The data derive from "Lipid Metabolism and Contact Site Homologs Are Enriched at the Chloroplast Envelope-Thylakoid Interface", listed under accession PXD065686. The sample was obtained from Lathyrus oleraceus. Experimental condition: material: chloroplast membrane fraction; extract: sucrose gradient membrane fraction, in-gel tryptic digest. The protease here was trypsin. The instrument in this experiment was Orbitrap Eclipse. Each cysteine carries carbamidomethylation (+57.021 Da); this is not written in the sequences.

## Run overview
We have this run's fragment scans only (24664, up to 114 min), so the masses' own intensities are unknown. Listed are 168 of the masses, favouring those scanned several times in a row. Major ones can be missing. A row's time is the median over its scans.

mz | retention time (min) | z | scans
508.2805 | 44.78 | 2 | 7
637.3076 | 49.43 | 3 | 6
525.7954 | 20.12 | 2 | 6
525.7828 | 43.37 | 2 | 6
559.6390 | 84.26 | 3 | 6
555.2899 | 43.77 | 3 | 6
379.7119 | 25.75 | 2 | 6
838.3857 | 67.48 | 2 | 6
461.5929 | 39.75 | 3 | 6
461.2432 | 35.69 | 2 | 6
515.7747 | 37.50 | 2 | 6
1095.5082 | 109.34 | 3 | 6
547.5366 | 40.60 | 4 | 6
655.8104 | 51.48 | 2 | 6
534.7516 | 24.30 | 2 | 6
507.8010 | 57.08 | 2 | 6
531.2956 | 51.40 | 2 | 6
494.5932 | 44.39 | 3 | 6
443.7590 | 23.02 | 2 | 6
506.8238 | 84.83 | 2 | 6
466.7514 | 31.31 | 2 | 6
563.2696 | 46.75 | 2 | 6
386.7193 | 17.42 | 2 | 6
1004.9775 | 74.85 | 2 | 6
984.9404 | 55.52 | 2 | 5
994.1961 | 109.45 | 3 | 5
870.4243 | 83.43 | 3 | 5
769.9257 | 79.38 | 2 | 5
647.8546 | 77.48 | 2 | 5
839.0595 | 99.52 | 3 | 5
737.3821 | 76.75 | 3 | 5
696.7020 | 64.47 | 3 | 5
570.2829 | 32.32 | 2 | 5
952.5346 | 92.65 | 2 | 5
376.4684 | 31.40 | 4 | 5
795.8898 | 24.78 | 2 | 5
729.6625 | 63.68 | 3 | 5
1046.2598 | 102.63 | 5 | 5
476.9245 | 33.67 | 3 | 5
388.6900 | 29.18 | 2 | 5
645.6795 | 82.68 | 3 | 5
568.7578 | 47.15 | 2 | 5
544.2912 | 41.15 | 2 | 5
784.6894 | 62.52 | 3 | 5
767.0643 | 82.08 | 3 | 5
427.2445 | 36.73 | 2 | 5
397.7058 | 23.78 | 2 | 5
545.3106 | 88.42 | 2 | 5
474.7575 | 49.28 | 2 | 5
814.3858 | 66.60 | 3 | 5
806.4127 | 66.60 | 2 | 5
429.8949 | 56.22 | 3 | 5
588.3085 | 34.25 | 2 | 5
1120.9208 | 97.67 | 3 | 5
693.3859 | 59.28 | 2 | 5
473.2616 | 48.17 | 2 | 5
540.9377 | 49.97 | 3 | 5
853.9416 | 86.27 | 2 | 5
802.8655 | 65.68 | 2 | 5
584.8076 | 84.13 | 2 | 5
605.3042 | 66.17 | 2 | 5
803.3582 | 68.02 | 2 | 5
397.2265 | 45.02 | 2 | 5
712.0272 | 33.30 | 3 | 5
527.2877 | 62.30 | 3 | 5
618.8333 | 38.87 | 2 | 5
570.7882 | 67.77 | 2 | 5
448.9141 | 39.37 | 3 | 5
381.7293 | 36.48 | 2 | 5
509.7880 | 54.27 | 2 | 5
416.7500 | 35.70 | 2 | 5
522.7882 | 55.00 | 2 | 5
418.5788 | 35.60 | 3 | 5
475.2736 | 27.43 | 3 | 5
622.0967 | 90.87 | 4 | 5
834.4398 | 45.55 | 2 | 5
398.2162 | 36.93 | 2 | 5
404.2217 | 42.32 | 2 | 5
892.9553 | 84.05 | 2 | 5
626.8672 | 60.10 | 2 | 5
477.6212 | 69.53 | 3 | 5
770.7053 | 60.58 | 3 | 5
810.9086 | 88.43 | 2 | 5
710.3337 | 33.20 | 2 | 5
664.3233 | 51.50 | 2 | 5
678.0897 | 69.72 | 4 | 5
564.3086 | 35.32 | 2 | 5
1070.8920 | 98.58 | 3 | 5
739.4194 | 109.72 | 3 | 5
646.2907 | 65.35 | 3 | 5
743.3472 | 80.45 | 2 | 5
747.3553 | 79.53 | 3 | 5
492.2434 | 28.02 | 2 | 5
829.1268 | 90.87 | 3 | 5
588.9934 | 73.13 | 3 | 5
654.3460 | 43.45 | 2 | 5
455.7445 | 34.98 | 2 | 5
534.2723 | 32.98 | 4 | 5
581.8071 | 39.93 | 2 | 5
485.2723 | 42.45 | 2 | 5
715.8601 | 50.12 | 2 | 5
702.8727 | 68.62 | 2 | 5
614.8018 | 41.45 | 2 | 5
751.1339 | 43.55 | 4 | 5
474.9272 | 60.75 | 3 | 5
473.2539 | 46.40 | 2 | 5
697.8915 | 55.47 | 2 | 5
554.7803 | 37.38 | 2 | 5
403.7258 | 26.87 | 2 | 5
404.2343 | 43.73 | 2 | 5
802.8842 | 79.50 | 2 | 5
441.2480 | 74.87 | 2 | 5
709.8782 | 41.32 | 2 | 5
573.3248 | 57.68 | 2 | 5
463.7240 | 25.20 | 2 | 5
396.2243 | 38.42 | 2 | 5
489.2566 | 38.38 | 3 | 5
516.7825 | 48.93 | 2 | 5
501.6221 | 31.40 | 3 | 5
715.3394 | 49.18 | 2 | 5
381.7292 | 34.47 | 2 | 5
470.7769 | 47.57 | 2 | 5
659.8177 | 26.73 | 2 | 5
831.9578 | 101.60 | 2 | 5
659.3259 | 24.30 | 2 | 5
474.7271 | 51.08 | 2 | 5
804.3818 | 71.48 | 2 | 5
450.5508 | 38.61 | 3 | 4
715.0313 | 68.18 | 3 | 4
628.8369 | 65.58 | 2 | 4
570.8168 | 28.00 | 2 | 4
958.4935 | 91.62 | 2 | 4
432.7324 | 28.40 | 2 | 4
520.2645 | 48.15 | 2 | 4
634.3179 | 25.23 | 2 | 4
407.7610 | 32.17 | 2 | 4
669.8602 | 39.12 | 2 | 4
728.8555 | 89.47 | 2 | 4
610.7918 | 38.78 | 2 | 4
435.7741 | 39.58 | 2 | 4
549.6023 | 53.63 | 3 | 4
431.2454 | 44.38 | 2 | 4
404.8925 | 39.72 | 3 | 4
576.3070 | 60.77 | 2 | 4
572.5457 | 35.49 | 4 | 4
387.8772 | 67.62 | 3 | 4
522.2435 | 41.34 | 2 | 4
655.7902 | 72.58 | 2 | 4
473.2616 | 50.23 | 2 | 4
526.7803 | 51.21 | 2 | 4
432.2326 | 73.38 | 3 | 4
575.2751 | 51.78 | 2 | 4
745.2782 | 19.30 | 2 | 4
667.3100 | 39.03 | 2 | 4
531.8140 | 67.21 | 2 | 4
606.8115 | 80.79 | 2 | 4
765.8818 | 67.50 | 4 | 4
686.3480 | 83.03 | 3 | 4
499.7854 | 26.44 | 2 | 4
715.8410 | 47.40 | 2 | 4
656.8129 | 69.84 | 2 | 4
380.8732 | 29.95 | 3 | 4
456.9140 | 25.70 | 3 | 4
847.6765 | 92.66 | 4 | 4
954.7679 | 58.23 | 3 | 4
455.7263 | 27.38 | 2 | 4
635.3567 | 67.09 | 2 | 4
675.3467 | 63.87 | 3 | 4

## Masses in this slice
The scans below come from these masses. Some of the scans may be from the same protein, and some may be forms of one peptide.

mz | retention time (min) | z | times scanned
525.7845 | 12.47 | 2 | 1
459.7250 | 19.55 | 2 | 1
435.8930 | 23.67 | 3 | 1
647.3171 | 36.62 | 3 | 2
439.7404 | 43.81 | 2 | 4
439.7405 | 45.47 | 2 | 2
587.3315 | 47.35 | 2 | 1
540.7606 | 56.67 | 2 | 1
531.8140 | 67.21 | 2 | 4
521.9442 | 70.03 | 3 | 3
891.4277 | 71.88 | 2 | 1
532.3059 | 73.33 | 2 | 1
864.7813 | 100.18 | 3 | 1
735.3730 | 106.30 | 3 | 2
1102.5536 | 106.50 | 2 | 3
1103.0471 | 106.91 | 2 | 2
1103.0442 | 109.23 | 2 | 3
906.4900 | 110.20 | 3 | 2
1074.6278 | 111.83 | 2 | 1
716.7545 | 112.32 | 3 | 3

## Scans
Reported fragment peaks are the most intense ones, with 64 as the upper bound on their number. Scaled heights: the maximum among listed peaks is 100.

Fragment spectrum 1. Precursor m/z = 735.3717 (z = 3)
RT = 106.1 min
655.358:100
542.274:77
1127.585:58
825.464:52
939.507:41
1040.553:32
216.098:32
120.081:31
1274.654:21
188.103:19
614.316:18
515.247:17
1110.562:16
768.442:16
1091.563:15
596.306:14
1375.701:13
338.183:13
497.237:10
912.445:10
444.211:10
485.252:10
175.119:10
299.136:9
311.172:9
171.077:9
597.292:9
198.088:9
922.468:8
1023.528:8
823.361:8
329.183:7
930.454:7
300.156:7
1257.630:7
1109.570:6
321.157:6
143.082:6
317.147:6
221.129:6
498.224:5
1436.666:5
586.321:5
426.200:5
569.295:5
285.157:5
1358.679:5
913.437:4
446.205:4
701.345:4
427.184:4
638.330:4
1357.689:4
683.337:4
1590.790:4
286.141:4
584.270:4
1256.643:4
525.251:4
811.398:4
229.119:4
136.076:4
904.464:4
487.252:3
Suggested sequence: NTLDAVSQTFSTNGILGFYR (99%)
From: Protein MITOFERRINLIKE 1 (KIW84_012746, A0A9D5BIA6)
Ions assigned: y1 = 175.119, y2 = 338.183, y3 = 485.252, y4 = 542.274, y5 = 655.358, y6 = 768.442, y7 = 825.464, y8 = 939.507, y9 = 1040.553, y10 = 1127.585, y11 = 1274.654, y12 = 1375.701, y14 = 1590.790, b2 = 216.098, b3 = 329.183, b4 = 444.211, b5 = 515.247, b6 = 614.316, b7 = 701.345, b9 = 930.454, b14 = 1436.666, y2-NH3 = 321.157, y4-NH3 = 525.251, y5-NH3 = 638.330, y9-NH3 = 1023.528, y10-H2O = 1109.570, y10-NH3 = 1110.562, y11-H2O = 1256.643, y11-NH3 = 1257.630, y12-H2O = 1357.689, y12-NH3 = 1358.679, b2-H2O = 198.088, b3-H2O = 311.172, b4-H2O = 426.200, b4-NH3 = 427.184, b5-H2O = 497.237, b5-NH3 = 498.224, b6-H2O = 596.306, b6-NH3 = 597.292, b7-H2O = 683.337, b8-H2O = 811.398, b9-H2O = 912.445, b9-NH3 = 913.437, a2 = 188.103, a5 = 487.252, a6 = 586.321, int(LD) = 229.119, int(NGI) = 285.157, int(DAV) = 286.141, int(SQT-H2O) = 299.136, int(LDA) = 300.156, int(SQT) = 317.147, immonium F = 120.081, immonium Y = 136.076

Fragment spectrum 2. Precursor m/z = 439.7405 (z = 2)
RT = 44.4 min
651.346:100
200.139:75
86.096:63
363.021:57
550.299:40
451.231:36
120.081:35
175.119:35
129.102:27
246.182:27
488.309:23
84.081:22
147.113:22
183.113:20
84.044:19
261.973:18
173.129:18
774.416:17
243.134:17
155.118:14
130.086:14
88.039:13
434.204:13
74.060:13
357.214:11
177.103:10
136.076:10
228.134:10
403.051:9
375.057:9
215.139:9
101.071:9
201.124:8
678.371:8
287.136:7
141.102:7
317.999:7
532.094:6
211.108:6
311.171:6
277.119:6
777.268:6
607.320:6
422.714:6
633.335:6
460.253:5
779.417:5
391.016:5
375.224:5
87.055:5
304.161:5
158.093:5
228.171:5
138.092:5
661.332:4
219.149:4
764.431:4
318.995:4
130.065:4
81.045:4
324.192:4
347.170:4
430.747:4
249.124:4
Suggested sequence: NLTVFER (99%)
From: Protein MITOFERRINLIKE 1 (KIW84_012746, A0A9D5BIA6)
Ions assigned: y1 = 175.119, y2 = 304.161, y3 = 451.231, y4 = 550.299, y5 = 651.346, y6 = 764.431, b2 = 228.134, y1-NH3 = 158.093, y2-NH3 = 287.136, y3-NH3 = 434.204, y5-H2O = 633.335, b2-NH3 = 211.108, b3-H2O = 311.171, a1 = 87.055, a2 = 200.139, int(TV-CO) = 173.129, int(TV-H2O) = 183.113, int(TV) = 201.124, int(LT) = 215.139, int(FE-CO) = 249.124, int(FE) = 277.119, immonium T = 74.060, immonium E-H2O = 84.044, immonium L/I = 86.096, immonium F = 120.081

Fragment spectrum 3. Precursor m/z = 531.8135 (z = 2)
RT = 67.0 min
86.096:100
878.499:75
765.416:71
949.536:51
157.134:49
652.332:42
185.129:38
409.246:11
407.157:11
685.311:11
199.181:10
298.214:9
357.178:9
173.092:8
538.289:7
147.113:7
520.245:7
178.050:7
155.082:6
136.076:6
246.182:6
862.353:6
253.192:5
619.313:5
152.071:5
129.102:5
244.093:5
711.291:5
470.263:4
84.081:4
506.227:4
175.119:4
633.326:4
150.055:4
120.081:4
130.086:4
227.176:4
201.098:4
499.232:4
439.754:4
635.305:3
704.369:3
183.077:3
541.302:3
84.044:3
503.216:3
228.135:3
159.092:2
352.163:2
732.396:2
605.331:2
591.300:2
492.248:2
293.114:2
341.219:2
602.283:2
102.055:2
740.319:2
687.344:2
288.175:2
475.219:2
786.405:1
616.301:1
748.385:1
Suggested sequence: IAILNEYVK (99%)
From: Protein MITOFERRINLIKE 1 (KIW84_012746, A0A9D5BIA6)
Ions assigned: y1 = 147.113, y2 = 246.182, y3 = 409.246, y4 = 538.289, y5 = 652.332, y6 = 765.416, y7 = 878.499, y7^2 = 439.754, y8 = 949.536, b2 = 185.129, b3 = 298.214, y1-H2O = 129.102, y1-NH3 = 130.086, y5-NH3 = 635.305, y6-NH3 = 748.385, a2 = 157.134, int(IL-CO) = 199.181, int(IL) = 227.176, int(LN) = 228.135, int(NE) = 244.093, int(EY) = 293.114, int(ILN) = 341.219, int(LNE) = 357.178, int(NEY) = 407.157, int(ILNE) = 470.263, int(NEYV) = 506.227, int(LNEY) = 520.245, immonium E-H2O = 84.044, immonium K-NH3 = 84.081, immonium L/I = 86.096, immonium E = 102.055, immonium Y = 136.076

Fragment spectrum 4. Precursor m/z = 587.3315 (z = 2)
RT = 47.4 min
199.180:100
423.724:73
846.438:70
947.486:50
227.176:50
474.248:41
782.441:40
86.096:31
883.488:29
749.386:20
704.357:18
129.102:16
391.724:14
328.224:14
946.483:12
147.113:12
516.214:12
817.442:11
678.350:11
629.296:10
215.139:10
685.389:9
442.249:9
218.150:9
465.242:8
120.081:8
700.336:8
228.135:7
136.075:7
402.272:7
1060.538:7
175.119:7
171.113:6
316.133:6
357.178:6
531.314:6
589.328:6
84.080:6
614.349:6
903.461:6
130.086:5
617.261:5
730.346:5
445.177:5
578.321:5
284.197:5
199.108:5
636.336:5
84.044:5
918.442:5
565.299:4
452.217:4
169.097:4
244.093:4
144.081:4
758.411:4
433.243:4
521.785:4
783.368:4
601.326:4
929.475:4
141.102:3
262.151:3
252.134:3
Suggested sequence: LITPAM[+15.9949]EALAK (99%)
From: Thioredoxin domain-containing protein (KIW84_066294, A0A9D5ABD9)
Ions assigned: y1 = 147.113, y2 = 218.150, y4 = 402.272, y5 = 531.314, y6 = 678.350, y7 = 749.386, y8 = 846.438, y8^2 = 423.724, y9 = 947.486, y9^2 = 474.248, b2 = 227.176, b3 = 328.224, y1-H2O = 129.102, y1-NH3 = 130.086, y6-CH4SO = 614.349, y7-CH4SO = 685.389, y8-CH4SO = 782.441, y8-CH4SO^2 = 391.724, y9-CH4SO = 883.488, y9-H2O = 929.475, y9-CH4SO^2 = 442.249, y9-H2O^2 = 465.242, y10-H2O^2 = 521.785, a2 = 199.180, precursor-H2O^2 = 578.321, int(PA-CO) = 141.102, int(PA) = 169.097, int(TP-CO) = 171.113, int(TP) = 199.108, int(IT) = 215.139, int(PAM[+15.9949]) = 316.133, int(PAM[+15.9949]E) = 445.177, int(PAM[+15.9949]EA) = 516.214, int(PAM[+15.9949]EAL) = 629.296, immonium E-H2O = 84.044, immonium K-NH3 = 84.080, immonium L/I = 86.096
Further peaks fit a co-eluting peptide: INEIDLEATR/2 at m/z 587.31, with y1 = 175.119, b2 = 228.135, b3 = 357.178, y5 = 589.328, y6 = 704.357, y7 = 817.442, y8 = 946.483

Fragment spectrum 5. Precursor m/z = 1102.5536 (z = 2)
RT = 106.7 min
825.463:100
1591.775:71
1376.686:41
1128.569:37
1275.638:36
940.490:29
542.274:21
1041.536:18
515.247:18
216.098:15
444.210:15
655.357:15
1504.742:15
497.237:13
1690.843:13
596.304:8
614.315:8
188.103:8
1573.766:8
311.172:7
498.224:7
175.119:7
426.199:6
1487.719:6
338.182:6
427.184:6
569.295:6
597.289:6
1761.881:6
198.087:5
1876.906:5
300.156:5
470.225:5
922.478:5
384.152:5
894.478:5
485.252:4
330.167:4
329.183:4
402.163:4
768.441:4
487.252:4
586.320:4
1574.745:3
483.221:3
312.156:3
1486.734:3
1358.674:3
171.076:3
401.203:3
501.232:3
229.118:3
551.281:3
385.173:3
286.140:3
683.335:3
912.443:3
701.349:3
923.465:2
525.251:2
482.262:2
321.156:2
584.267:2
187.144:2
Same neutral mass as scan 1, in a different charge state. The peaks in common include scan 1's b7, y1, y2, y3, y4, y5, y6 and y7.
Suggested sequence: NTLDAVSQTFSTNGILGFYR (99%)
From: Protein MITOFERRINLIKE 1 (KIW84_012746, A0A9D5BIA6)
Ions assigned: y1 = 175.119, y2 = 338.182, y3 = 485.252, y4 = 542.274, y5 = 655.357, y6 = 768.441, y7 = 825.463, b2 = 216.098, b3 = 329.183, b4 = 444.210, b5 = 515.247, b6 = 614.315, b7 = 701.349, y2-NH3 = 321.156, y4-NH3 = 525.251, y8-NH3 = 922.478, y12-NH3 = 1358.674, y13-NH3 = 1486.734, y14-NH3 = 1573.766, b2-H2O = 198.087, b3-H2O = 311.172, b3-NH3 = 312.156, b4-H2O = 426.199, b4-NH3 = 427.184, b5-H2O = 497.237, b5-NH3 = 498.224, b6-H2O = 596.304, b6-NH3 = 597.289, b7-H2O = 683.335, b9-H2O = 912.443, a2 = 188.103, a5 = 487.252, a6 = 586.320, int(LD) = 229.118, int(DAV) = 286.140, int(LDA) = 300.156, int(TLD) = 330.167, int(TLDA) = 401.203

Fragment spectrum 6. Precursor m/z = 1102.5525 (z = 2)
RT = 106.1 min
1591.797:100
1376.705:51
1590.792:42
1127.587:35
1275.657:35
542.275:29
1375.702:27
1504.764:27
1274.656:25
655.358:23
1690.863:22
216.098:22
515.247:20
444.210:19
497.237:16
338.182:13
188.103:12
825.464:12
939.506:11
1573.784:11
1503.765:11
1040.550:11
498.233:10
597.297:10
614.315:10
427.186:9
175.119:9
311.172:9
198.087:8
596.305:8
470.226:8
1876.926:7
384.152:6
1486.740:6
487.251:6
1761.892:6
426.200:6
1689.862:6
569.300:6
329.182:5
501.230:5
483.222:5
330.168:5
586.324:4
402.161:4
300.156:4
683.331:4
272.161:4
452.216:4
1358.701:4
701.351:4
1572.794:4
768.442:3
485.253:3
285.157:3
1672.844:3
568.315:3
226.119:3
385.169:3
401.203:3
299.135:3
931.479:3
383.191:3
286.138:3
Same precursor as scan 5. Shared peaks include that scan's b7, y1, y2, y3, y4, y5, y6 and y7.
Suggested sequence: NTLDAVSQTFSTNGILGFYR (99%)
From: Protein MITOFERRINLIKE 1 (KIW84_012746, A0A9D5BIA6)
Ions assigned: y1 = 175.119, y2 = 338.182, y3 = 485.253, y4 = 542.275, y5 = 655.358, y6 = 768.442, y7 = 825.464, y8 = 939.506, y9 = 1040.550, y10 = 1127.587, y11 = 1274.656, y12 = 1375.702, y13 = 1503.765, y14 = 1590.792, y15 = 1689.862, b2 = 216.098, b3 = 329.182, b4 = 444.210, b5 = 515.247, b6 = 614.315, b7 = 701.351, y13-NH3 = 1486.740, y14-H2O = 1572.794, y14-NH3 = 1573.784, y15-NH3 = 1672.844, b2-H2O = 198.087, b3-H2O = 311.172, b4-H2O = 426.200, b4-NH3 = 427.186, b5-H2O = 497.237, b6-H2O = 596.305, b7-H2O = 683.331, a2 = 188.103, a5 = 487.251, a6 = 586.324, int(NGI) = 285.157, int(DAV) = 286.138, int(LDA) = 300.156, int(TLD) = 330.168, int(TLDA) = 401.203, y11 isotope = 1275.657

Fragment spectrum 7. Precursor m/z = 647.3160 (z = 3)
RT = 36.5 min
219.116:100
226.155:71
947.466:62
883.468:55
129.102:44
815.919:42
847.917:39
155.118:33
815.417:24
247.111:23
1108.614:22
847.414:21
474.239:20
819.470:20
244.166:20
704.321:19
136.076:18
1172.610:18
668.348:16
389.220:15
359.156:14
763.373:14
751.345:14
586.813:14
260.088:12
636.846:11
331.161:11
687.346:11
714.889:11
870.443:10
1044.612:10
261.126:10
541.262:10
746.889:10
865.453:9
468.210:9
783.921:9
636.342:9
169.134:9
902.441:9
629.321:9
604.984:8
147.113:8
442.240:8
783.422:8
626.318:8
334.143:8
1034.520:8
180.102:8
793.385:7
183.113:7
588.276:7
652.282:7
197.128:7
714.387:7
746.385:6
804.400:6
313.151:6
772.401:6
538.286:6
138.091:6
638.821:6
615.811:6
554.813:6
Suggested sequence: M[+15.9949]VSDGVYPKPVVMM[+31.9898]NPK (50%); else M[+15.9949]VSDGVYPKPVVM[+31.9898]MNPK (40%)
The peaks do not settle the modification site.
From: DUF1995 domain-containing protein (KIW84_057013, A0A9D4X4Q5)
Ions assigned under the best match: y1 = 147.113, y2 = 244.166, y4^2 = 261.126, y5 = 652.282, y6 = 751.345, y8 = 947.466, y8^2 = 474.239, y9^2 = 538.286, y10 = 1172.610, y10^2 = 586.813, y11^2 = 668.348, y13^2 = 746.385, y15^2 = 847.414, b2 = 247.111, b3 = 334.143, y1-H2O = 129.102, y2-H2O = 226.155, b2-CH4SO = 183.113, b6-CH4SO = 541.262, b7-CH4SO = 704.321, a2 = 219.116, int(SDG) = 260.088, int(VSDG) = 359.156, int(YPK) = 389.220, immonium Y = 136.076, y13^2 isotope = 746.889, y15^2 isotope = 847.917

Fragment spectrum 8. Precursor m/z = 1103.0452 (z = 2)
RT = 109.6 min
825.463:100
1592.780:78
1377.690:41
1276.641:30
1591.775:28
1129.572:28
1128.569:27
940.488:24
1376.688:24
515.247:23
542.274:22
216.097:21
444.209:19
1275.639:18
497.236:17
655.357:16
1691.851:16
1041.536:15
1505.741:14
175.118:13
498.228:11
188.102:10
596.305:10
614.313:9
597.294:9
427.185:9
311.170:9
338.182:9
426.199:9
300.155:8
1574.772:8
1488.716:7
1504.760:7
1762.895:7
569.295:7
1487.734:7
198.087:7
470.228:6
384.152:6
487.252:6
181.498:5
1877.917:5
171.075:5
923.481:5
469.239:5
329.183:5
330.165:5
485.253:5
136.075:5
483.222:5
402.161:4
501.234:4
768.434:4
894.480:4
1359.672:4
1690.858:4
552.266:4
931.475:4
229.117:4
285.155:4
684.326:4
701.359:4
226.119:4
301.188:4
Relative to scan 1, this peptide measures about 0.98 Da heavier. The peaks in common include scan 1's b6, y1, y2, y3, y4, y5, y6 and y7. Moved by the same mass: that scan's y8 to 940.488, y9 to 1041.536, y10 to 1128.569, y11 to 1275.639, y12 to 1376.688.
Suggested sequence: NTLDAVSQTFSTN[+0.9840]GILGFYR (99%)
From: Protein MITOFERRINLIKE 1 (KIW84_012746, A0A9D5BIA6)
Ions assigned: y1 = 175.118, y2 = 338.182, y3 = 485.253, y4 = 542.274, y5 = 655.357, y6 = 768.434, y7 = 825.463, y8 = 940.488, y9 = 1041.536, y10 = 1128.569, y11 = 1275.639, y12 = 1376.688, y13 = 1504.760, y14 = 1591.775, y15 = 1690.858, b2 = 216.097, b3 = 329.183, b4 = 444.209, b5 = 515.247, b6 = 614.313, y12-NH3 = 1359.672, y13-NH3 = 1487.734, b2-H2O = 198.087, b3-H2O = 311.170, b4-H2O = 426.199, b4-NH3 = 427.185, b5-H2O = 497.236, b6-H2O = 596.305, b6-NH3 = 597.294, b7-NH3 = 684.326, a2 = 188.102, a3 = 301.188, a5 = 487.252, int(LD) = 229.117, int(LDA) = 300.155, int(TLD) = 330.165, immonium Y = 136.075, y10 isotope = 1129.572

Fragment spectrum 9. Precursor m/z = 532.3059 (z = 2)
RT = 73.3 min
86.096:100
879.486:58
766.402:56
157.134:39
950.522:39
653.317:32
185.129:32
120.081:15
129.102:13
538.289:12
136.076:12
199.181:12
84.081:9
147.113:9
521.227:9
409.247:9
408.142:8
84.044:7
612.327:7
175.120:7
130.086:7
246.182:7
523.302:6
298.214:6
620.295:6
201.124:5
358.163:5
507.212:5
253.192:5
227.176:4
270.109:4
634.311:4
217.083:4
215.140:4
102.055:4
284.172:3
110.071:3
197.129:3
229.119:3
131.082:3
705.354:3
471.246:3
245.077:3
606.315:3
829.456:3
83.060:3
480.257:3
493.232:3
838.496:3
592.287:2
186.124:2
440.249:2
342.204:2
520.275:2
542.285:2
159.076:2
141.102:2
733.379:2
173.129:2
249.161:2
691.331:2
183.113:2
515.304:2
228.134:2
Compared with scan 3, this peptide measures about 0.98 Da heavier. Recurring here: that scan's b2, b3, y1, y2, y3 and y4. Moved by the same mass, divided by the ion's charge: that scan's y5 to 653.317, y6 to 766.402, y7 to 879.486, y7^2 to 440.249, y8 to 950.522.
Suggested sequence: IAILN[+0.9840]EYVK (99%)
From: Protein MITOFERRINLIKE 1 (KIW84_012746, A0A9D5BIA6)
Ions assigned: y1 = 147.113, y2 = 246.182, y3 = 409.247, y4 = 538.289, y5 = 653.317, y6 = 766.402, y7 = 879.486, y7^2 = 440.249, y8 = 950.522, b2 = 185.129, b3 = 298.214, y1-H2O = 129.102, y1-NH3 = 130.086, y4-H2O = 520.275, a2 = 157.134, precursor-H2O^2 = 523.302, int(IL-CO) = 199.181, int(LN[+0.9840]-CO) = 201.124, int(N[+0.9840]E-CO) = 217.083, int(IL) = 227.176, int(LN[+0.9840]) = 229.119, int(N[+0.9840]E) = 245.077, int(ILN[+0.9840]) = 342.204, int(LN[+0.9840]E) = 358.163, int(N[+0.9840]EY) = 408.142, int(ILN[+0.9840]E) = 471.246, int(N[+0.9840]EYV) = 507.212, int(LN[+0.9840]EY) = 521.227, immonium E-H2O = 84.044, immonium K-NH3 = 84.081, immonium L/I = 86.096, immonium E = 102.055, immonium Y = 136.076

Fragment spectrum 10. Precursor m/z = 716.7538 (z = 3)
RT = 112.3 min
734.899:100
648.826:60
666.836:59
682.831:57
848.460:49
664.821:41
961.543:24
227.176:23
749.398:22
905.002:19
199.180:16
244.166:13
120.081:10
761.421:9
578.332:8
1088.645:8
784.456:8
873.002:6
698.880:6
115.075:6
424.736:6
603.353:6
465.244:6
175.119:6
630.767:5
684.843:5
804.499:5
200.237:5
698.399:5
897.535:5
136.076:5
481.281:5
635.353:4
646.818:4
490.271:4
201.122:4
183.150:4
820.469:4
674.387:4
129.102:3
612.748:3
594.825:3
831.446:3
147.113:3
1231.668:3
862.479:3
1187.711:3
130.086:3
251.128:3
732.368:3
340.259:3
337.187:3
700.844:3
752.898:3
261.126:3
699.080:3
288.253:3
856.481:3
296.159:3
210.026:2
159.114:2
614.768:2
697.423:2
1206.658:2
Suggested sequence: ILIPPAAGALGNVLSSAIM[+15.9949]VPK (99%)
From: Protein MITOFERRINLIKE 1 (KIW84_012746, A0A9D5BIA6)
Ions assigned: y1 = 147.113, y2 = 244.166, y4 = 490.271, y5 = 603.353, y6 = 674.387, y7 = 761.421, y8 = 848.460, y8^2 = 424.736, y9 = 961.543, y9^2 = 481.281, y12 = 1231.668, y18^2 = 856.481, y19^2 = 905.002, b2 = 227.176, b3 = 340.259, b9 = 804.499, b12 = 1088.645, b13 = 1187.711, y1-H2O = 129.102, y1-NH3 = 130.086, y7-CH4SO = 697.423, y8-CH4SO = 784.456, y19-CH4SO^2 = 873.002, a2 = 199.180, int(PPAA) = 337.187, int(PPAAGA) = 465.244

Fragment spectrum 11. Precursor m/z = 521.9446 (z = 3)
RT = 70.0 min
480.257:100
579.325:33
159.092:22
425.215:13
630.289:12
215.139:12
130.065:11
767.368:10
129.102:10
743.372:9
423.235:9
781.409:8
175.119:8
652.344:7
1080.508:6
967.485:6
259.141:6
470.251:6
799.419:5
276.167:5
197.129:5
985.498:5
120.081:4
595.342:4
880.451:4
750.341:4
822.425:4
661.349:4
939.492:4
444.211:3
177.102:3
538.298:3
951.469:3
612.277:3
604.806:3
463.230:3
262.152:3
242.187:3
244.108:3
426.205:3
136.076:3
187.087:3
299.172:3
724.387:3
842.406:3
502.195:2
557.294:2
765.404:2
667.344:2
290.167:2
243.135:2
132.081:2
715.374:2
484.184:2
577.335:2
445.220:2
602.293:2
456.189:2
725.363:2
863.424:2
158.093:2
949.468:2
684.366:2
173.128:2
Suggested sequence: EILKEEGWVGFTR (99%)
From: Protein MITOFERRINLIKE 1 (KIW84_012746, A0A9D5BIA6)
Ions assigned: y1 = 175.119, y2 = 276.167, y3 = 423.235, y4 = 480.257, y5 = 579.325, y5^2 = 290.167, y6 = 765.404, y7 = 822.425, y8 = 951.469, y9 = 1080.508, y10^2 = 604.806, y11^2 = 661.349, b2 = 243.135, b7 = 799.419, b8 = 985.498, y1-NH3 = 158.093, y2-NH3 = 259.141, y4-NH3 = 463.230, y11-H2O^2 = 652.344, b5-H2O = 595.342, b6-H2O = 724.387, b7-H2O = 781.409, b8-H2O = 967.485, a2 = 215.139, int(LK) = 242.187, int(GW) = 244.108, int(KEEG) = 444.211, int(EEGW) = 502.195, immonium F = 120.081, immonium W = 159.092

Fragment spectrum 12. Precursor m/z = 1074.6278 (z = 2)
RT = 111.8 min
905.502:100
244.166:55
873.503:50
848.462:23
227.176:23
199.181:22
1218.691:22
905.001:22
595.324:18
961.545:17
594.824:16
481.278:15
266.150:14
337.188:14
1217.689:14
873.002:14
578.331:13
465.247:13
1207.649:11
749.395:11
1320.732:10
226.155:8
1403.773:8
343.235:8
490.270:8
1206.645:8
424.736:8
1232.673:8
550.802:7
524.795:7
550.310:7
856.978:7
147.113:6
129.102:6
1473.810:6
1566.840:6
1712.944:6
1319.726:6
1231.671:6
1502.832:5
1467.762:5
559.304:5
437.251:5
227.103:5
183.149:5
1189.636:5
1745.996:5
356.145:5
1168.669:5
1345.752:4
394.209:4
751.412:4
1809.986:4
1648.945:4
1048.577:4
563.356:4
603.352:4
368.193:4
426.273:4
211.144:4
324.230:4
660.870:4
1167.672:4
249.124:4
The same neutral mass as scan 10, at another charge and at about the same time. Shared peaks include scan 10's y1, y2, y4, y5, y8, y9, y12 and y19^2.
Suggested sequence: ILIPPAAGALGNVLSSAIM[+15.9949]VPK (90%)
From: Protein MITOFERRINLIKE 1 (KIW84_012746, A0A9D5BIA6)
Ions assigned: y1 = 147.113, y2 = 244.166, y3 = 343.235, y4 = 490.270, y5 = 603.352, y8 = 848.462, y9 = 961.545, y12 = 1231.671, y19^2 = 905.001, b2 = 227.176, y1-H2O = 129.102, y2-H2O = 226.155, y4-CH4SO = 426.273, y12-CH4SO = 1167.672, y19-CH4SO^2 = 873.002, a2 = 199.181, int(PPA) = 266.150, int(LIP) = 324.230, int(PPAA) = 337.188, int(PAAGA) = 368.193, int(PPAAG) = 394.209, int(PPAAGA) = 465.247, int(PAAGAL) = 481.278, y12-CH4SO isotope = 1168.669, y12 isotope = 1232.673

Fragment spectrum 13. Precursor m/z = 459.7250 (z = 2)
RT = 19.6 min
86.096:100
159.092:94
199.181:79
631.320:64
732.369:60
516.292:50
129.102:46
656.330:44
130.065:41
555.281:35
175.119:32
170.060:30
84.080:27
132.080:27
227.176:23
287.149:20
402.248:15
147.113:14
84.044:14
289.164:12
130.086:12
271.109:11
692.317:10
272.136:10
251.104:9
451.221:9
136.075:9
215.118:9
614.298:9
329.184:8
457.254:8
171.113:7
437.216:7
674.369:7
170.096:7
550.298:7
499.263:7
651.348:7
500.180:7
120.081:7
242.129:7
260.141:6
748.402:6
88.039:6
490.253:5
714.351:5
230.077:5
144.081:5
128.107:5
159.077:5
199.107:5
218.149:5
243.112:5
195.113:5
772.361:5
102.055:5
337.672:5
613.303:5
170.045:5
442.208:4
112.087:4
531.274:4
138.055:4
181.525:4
Suggested sequence: unknown

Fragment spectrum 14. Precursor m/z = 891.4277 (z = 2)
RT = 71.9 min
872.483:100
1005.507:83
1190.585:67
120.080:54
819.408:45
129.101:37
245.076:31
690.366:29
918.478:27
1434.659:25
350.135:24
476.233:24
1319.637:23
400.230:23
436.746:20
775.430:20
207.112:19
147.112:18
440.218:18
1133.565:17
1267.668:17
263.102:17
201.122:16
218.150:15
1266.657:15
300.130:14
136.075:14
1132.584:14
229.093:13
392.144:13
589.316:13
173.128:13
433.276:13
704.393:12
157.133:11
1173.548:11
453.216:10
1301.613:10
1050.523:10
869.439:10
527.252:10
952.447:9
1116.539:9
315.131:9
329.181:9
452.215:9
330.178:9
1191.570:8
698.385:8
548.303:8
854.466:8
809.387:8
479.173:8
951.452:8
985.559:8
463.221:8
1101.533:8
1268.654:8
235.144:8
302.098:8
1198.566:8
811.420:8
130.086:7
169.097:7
Suggested sequence: ISFDEGQSVETLEEAK (99%)
From: CREG-like beta-barrel domain-containing protein (KIW84_076906, A0A9D4VZI7)
Ions assigned: y1 = 147.112, y2 = 218.150, y4 = 476.233, y5 = 589.316, y6 = 690.366, y7 = 819.408, y8 = 918.478, y9 = 1005.507, y10 = 1133.565, y11 = 1190.585, y12 = 1319.637, y13 = 1434.659, b2 = 201.122, b4 = 463.221, y1-H2O = 129.101, y1-NH3 = 130.086, y3-H2O = 329.181, y10-NH3 = 1116.539, y11-NH3 = 1173.548, y12-H2O = 1301.613, b3-H2O = 330.178, a2 = 173.128, int(DE) = 245.076, int(FD) = 263.102, int(DEG) = 302.098, int(EGQ) = 315.131, int(SFD) = 350.135, int(FDE) = 392.144, int(SFDE) = 479.173, immonium F = 120.080

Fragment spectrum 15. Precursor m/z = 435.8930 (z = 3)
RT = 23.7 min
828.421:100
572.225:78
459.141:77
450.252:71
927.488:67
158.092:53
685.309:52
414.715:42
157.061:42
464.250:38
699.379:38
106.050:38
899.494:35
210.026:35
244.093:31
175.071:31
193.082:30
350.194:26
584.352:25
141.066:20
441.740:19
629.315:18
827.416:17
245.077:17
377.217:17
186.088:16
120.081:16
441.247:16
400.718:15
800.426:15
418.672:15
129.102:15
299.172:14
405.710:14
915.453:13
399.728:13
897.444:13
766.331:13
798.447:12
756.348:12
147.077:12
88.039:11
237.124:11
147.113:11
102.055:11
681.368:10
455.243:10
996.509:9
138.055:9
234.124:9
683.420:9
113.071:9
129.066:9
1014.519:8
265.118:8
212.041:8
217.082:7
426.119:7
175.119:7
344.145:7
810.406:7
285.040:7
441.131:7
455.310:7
Suggested sequence: RKGLEDEVVSSS (98%)
From: Protein MITOFERRINLIKE 1 (KIW84_012746, A0A9D5BIA6)
Ions assigned: y1 = 106.050, y2 = 193.082, b4 = 455.310, b5 = 584.352, b6 = 699.379, b6^2 = 350.194, b7 = 828.421, b7^2 = 414.715, b8 = 927.488, b8^2 = 464.250, y1-H2O = 88.039, y2-H2O = 175.071, b6-H2O = 681.368, b7-H2O = 810.406, b7-H2O^2 = 405.710, b8-H2O^2 = 455.243, a7 = 800.426, a8 = 899.494, int(DEV) = 344.145, immonium E = 102.055

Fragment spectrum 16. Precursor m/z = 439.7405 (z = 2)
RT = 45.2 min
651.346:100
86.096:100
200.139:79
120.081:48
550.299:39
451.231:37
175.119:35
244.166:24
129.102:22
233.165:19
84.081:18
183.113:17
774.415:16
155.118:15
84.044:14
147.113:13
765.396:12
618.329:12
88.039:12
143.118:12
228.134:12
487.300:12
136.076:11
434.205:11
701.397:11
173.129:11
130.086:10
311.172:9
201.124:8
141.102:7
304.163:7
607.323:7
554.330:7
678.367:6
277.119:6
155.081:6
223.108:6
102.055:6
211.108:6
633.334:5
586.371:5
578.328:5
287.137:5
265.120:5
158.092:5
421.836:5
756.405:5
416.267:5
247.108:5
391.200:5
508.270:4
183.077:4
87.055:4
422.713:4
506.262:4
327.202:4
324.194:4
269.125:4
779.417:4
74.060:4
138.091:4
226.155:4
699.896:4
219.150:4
Same precursor as scan 2. The peaks in common include that scan's b2, y1, y2, y3, y4 and y5.
Suggested sequence: NLTVFER (99%)
From: Protein MITOFERRINLIKE 1 (KIW84_012746, A0A9D5BIA6)
Ions assigned: y1 = 175.119, y2 = 304.163, y3 = 451.231, y4 = 550.299, y5 = 651.346, b2 = 228.134, y1-NH3 = 158.092, y2-NH3 = 287.137, y3-NH3 = 434.205, y5-H2O = 633.334, b2-NH3 = 211.108, b3-H2O = 311.172, a1 = 87.055, a2 = 200.139, int(TV-CO) = 173.129, int(TV-H2O) = 183.113, int(TV) = 201.124, int(FE) = 277.119, immonium T = 74.060, immonium E-H2O = 84.044, immonium L/I = 86.096, immonium E = 102.055, immonium F = 120.081

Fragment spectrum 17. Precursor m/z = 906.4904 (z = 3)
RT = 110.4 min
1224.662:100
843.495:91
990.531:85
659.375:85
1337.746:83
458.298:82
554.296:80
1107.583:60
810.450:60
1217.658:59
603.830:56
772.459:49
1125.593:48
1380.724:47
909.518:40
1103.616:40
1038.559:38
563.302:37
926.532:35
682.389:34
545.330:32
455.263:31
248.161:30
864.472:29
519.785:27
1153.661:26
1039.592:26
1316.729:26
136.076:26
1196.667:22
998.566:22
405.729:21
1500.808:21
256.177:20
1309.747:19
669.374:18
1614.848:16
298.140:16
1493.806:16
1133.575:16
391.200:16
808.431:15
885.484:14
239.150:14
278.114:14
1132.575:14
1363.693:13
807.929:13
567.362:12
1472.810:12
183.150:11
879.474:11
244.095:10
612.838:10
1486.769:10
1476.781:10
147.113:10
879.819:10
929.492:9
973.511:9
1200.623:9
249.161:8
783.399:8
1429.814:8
Suggested sequence: VRPTIDQVESVLYNLM[+15.9949]AINSPITK (99%)
From: DUF1995 domain-containing protein (KIW84_057013, A0A9D4X4Q5)
Ions assigned: y1 = 147.113, y2 = 248.161, y4 = 458.298, y5 = 545.330, y6 = 659.375, y7 = 772.459, y8 = 843.495, y9 = 990.531, y10 = 1103.616, y11 = 1217.658, y12 = 1380.724, y13 = 1493.806, b2 = 256.177, b5 = 567.362, b6 = 682.389, b7 = 810.450, b7^2 = 405.729, b8 = 909.518, b8^2 = 455.263, b9 = 1038.559, b9^2 = 519.785, b10 = 1125.593, b10^2 = 563.302, b11 = 1224.662, b11^2 = 612.838, b12 = 1337.746, b12^2 = 669.374, b13 = 1500.808, b14 = 1614.848, b14^2 = 807.929, b15^2 = 864.472, b17^2 = 973.511, y9-CH4SO = 926.532, y11-CH4SO = 1153.661, y11-NH3 = 1200.623, y12-CH4SO = 1316.729, y12-NH3 = 1363.693, y13-CH4SO = 1429.814, y13-NH3 = 1476.781, b2-NH3 = 239.150, b10-H2O = 1107.583, b10-H2O^2 = 554.296, b11-H2O^2 = 603.830, a11 = 1196.667, a12 = 1309.747, a13 = 1472.810, int(DQ) = 244.095, int(YN) = 278.114, int(LYN) = 391.200, immonium Y = 136.076, b14^2 isotope = 808.431

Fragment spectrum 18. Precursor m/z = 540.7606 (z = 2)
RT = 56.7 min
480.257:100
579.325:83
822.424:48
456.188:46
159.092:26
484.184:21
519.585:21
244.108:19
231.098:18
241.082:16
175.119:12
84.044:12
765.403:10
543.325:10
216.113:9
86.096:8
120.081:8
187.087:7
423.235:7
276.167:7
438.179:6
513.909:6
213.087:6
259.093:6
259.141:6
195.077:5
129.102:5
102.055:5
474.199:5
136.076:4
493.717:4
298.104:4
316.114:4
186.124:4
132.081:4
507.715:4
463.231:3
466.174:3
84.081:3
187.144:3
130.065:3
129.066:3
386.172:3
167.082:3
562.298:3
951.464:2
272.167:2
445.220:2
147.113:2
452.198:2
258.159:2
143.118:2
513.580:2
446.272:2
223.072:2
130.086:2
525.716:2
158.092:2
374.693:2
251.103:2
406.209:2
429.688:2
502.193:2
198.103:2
Relative to scan 11, this peptide measures about 483.31 Da lighter. The peaks in common include that scan's y1, y2, y3, y4, y5, y6, y7 and y8. Shifted by that mass: that scan's b7 to 316.114 (b3 here), b8 to 502.193 (b4 here).
Suggested sequence: EEGWVGFTR (99%)
From: Protein MITOFERRINLIKE 1 (KIW84_012746, A0A9D5BIA6)
Ions assigned: y1 = 175.119, y2 = 276.167, y3 = 423.235, y4 = 480.257, y5 = 579.325, y6 = 765.403, y7 = 822.424, y8 = 951.464, b2 = 259.093, b3 = 316.114, b4 = 502.193, y1-NH3 = 158.092, y2-H2O = 258.159, y2-NH3 = 259.141, y3-NH3 = 406.209, y4-NH3 = 463.231, y5-NH3 = 562.298, y6-NH3^2 = 374.693, b2-H2O = 241.082, b3-H2O = 298.104, b4-H2O = 484.184, a1 = 102.055, a2 = 231.098, a4 = 474.199, int(GW-CO) = 216.113, int(GW) = 244.108, immonium E-H2O = 84.044, immonium F = 120.081, immonium W = 159.092

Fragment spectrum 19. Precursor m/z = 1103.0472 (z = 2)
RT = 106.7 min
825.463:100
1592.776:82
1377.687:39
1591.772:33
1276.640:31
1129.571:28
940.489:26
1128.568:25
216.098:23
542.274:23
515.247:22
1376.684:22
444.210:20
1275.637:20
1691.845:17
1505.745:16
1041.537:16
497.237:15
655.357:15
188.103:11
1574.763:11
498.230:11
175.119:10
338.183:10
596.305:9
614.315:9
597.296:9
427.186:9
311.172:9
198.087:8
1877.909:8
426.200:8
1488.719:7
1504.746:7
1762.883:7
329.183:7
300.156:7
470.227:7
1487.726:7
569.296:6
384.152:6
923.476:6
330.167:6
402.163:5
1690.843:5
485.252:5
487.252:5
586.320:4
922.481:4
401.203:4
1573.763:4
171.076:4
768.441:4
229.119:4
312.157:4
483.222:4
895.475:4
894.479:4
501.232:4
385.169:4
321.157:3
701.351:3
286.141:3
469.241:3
The same precursor as scan 8, but 3 min earlier. The peaks in common include that scan's y8, y9, y10, y11, y12, y13, y14 and y15.
Suggested sequence: NTLDAVSQTFSTN[+0.9840]GILGFYR (99%)
From: Protein MITOFERRINLIKE 1 (KIW84_012746, A0A9D5BIA6)
Ions assigned: y1 = 175.119, y2 = 338.183, y3 = 485.252, y4 = 542.274, y5 = 655.357, y6 = 768.441, y7 = 825.463, y8 = 940.489, y9 = 1041.537, y10 = 1128.568, y11 = 1275.637, y12 = 1376.684, y13 = 1504.746, y14 = 1591.772, y15 = 1690.843, b2 = 216.098, b3 = 329.183, b4 = 444.210, b5 = 515.247, b6 = 614.315, b7 = 701.351, y2-NH3 = 321.157, y13-NH3 = 1487.726, y14-H2O = 1573.763, y14-NH3 = 1574.763, b2-H2O = 198.087, b3-H2O = 311.172, b3-NH3 = 312.157, b4-H2O = 426.200, b4-NH3 = 427.186, b5-H2O = 497.237, b6-H2O = 596.305, a2 = 188.103, a5 = 487.252, a6 = 586.320, int(LD) = 229.119, int(DAV) = 286.141, int(LDA) = 300.156, int(TLD) = 330.167, int(TLDA) = 401.203, y10 isotope = 1129.571, y11 isotope = 1276.640, y13-NH3 isotope = 1488.719

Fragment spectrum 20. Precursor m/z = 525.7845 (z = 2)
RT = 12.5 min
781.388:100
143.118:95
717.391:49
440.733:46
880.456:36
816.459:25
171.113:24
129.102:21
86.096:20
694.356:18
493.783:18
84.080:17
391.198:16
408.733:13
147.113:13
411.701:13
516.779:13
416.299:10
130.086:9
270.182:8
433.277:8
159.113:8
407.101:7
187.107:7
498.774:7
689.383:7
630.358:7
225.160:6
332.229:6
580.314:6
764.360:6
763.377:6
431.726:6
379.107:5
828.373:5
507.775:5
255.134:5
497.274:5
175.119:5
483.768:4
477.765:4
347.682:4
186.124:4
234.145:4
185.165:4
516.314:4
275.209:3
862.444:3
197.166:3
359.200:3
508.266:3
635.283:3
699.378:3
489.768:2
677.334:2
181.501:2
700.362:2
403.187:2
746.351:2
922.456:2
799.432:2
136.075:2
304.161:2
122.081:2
Suggested sequence: GLVSNM[+15.9949]TGKK (99%)
From: DUF1995 domain-containing protein (KIW84_057013, A0A9D4X4Q5)
Ions assigned: y1 = 147.113, y2 = 275.209, y3 = 332.229, y4 = 433.277, y5 = 580.314, y6 = 694.356, y6^2 = 347.682, y7 = 781.388, y7^2 = 391.198, y8 = 880.456, y8^2 = 440.733, y9^2 = 497.274, b2 = 171.113, b3 = 270.182, y1-H2O = 129.102, y1-NH3 = 130.086, y5-CH4SO = 516.314, y6-CH4SO = 630.358, y6-NH3 = 677.334, y7-CH4SO = 717.391, y7-H2O = 763.377, y7-NH3 = 764.360, y7-CH4SO^2 = 359.200, y8-CH4SO = 816.459, y8-H2O = 862.444, y8-CH4SO^2 = 408.733, y8-H2O^2 = 431.726, a2 = 143.118, precursor-CH4SO^2 = 493.783, precursor-H2O^2 = 516.779, int(VS-CO) = 159.113, int(GK) = 186.124, int(VS) = 187.107, immonium K-NH3 = 84.080, immonium L/I = 86.096

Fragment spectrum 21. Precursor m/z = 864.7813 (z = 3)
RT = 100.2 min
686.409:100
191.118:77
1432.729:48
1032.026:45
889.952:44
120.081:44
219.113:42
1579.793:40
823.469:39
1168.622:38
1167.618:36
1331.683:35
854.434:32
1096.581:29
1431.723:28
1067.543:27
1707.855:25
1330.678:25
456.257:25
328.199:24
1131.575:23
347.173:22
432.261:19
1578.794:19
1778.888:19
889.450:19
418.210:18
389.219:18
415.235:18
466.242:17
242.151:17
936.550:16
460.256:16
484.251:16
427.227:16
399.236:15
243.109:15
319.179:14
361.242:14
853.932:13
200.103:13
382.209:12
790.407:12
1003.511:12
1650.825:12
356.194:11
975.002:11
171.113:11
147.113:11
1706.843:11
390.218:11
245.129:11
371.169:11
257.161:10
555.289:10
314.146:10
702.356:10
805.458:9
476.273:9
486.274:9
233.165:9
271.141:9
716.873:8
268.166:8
Suggested sequence: AFIGAAGGGIAGAFTYACLHPLDTIK (99%)
From: Protein MITOFERRINLIKE 1 (KIW84_012746, A0A9D5BIA6)
Ions assigned: y1 = 147.113, y3 = 361.242, y4 = 476.273, y6 = 686.409, y7 = 823.469, y8 = 936.550, y9 = 1096.581, y10 = 1167.618, y11 = 1330.678, y12 = 1431.723, y13 = 1578.794, y15 = 1706.843, y15^2 = 853.932, y16^2 = 889.450, b2 = 219.113, b4 = 389.219, b5 = 460.256, b9 = 702.356, y7-H2O = 805.458, a2 = 191.118, a5 = 432.261, int(IG) = 171.113, int(GAA) = 200.103, int(IGA) = 242.151, int(AGGG) = 243.109, int(AGAF) = 347.173, immonium F = 120.081, y10 isotope = 1168.622, y11 isotope = 1331.683, y12 isotope = 1432.729

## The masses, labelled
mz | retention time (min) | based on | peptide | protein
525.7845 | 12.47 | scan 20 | GLVSNM[+15.9949]TGKK | DUF1995 domain-containing protein (A0A9D4X4Q5)
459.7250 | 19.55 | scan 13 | unknown | -
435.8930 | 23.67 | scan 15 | RKGLEDEVVSSS | Protein MITOFERRINLIKE 1 (A0A9D5BIA6)
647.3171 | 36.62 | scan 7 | M[+15.9949]VSDGVYPKPVVMM[+31.9898]NPK (site uncertain) | DUF1995 domain-containing protein (A0A9D4X4Q5)
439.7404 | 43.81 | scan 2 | NLTVFER | Protein MITOFERRINLIKE 1 (A0A9D5BIA6)
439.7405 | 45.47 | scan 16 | NLTVFER | Protein MITOFERRINLIKE 1 (A0A9D5BIA6)
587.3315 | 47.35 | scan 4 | LITPAM[+15.9949]EALAK | Thioredoxin domain-containing protein (A0A9D5ABD9)
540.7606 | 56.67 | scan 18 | EEGWVGFTR | Protein MITOFERRINLIKE 1 (A0A9D5BIA6)
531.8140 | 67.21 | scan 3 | IAILNEYVK | Protein MITOFERRINLIKE 1 (A0A9D5BIA6)
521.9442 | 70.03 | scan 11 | EILKEEGWVGFTR | Protein MITOFERRINLIKE 1 (A0A9D5BIA6)
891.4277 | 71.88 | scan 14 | ISFDEGQSVETLEEAK | CREG-like beta-barrel domain-containing protein (A0A9D4VZI7)
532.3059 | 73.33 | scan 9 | IAILN[+0.9840]EYVK | Protein MITOFERRINLIKE 1 (A0A9D5BIA6)
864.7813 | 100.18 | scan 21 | AFIGAAGGGIAGAFTYACLHPLDTIK | Protein MITOFERRINLIKE 1 (A0A9D5BIA6)
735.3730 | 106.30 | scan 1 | NTLDAVSQTFSTNGILGFYR | Protein MITOFERRINLIKE 1 (A0A9D5BIA6)
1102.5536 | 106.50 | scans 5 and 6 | NTLDAVSQTFSTNGILGFYR | Protein MITOFERRINLIKE 1 (A0A9D5BIA6)
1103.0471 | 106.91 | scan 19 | NTLDAVSQTFSTN[+0.9840]GILGFYR | Protein MITOFERRINLIKE 1 (A0A9D5BIA6)
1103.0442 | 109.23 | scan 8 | NTLDAVSQTFSTN[+0.9840]GILGFYR | Protein MITOFERRINLIKE 1 (A0A9D5BIA6)
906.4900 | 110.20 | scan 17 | VRPTIDQVESVLYNLM[+15.9949]AINSPITK | DUF1995 domain-containing protein (A0A9D4X4Q5)
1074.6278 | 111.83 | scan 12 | ILIPPAAGALGNVLSSAIM[+15.9949]VPK | Protein MITOFERRINLIKE 1 (A0A9D5BIA6)
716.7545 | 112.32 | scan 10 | ILIPPAAGALGNVLSSAIM[+15.9949]VPK | Protein MITOFERRINLIKE 1 (A0A9D5BIA6)

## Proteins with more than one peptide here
- Scans 1, 2, 3, 5, 6, 8, 9, 10, 11, 12, 15, 16, 18, 19 and 21: 8 peptides of Protein MITOFERRINLIKE 1 (KIW84_012746, A0A9D5BIA6). These scans cover residues 72-104, 118-137, 173-194, 319-331 and 356-376 of its 376 residues.
- Scans 7, 17 and 20: 3 peptides of DUF1995 domain-containing protein (KIW84_057013, A0A9D4X4Q5). These scans cover residues 216-232, 305-328 and 335-344 of its 344 residues.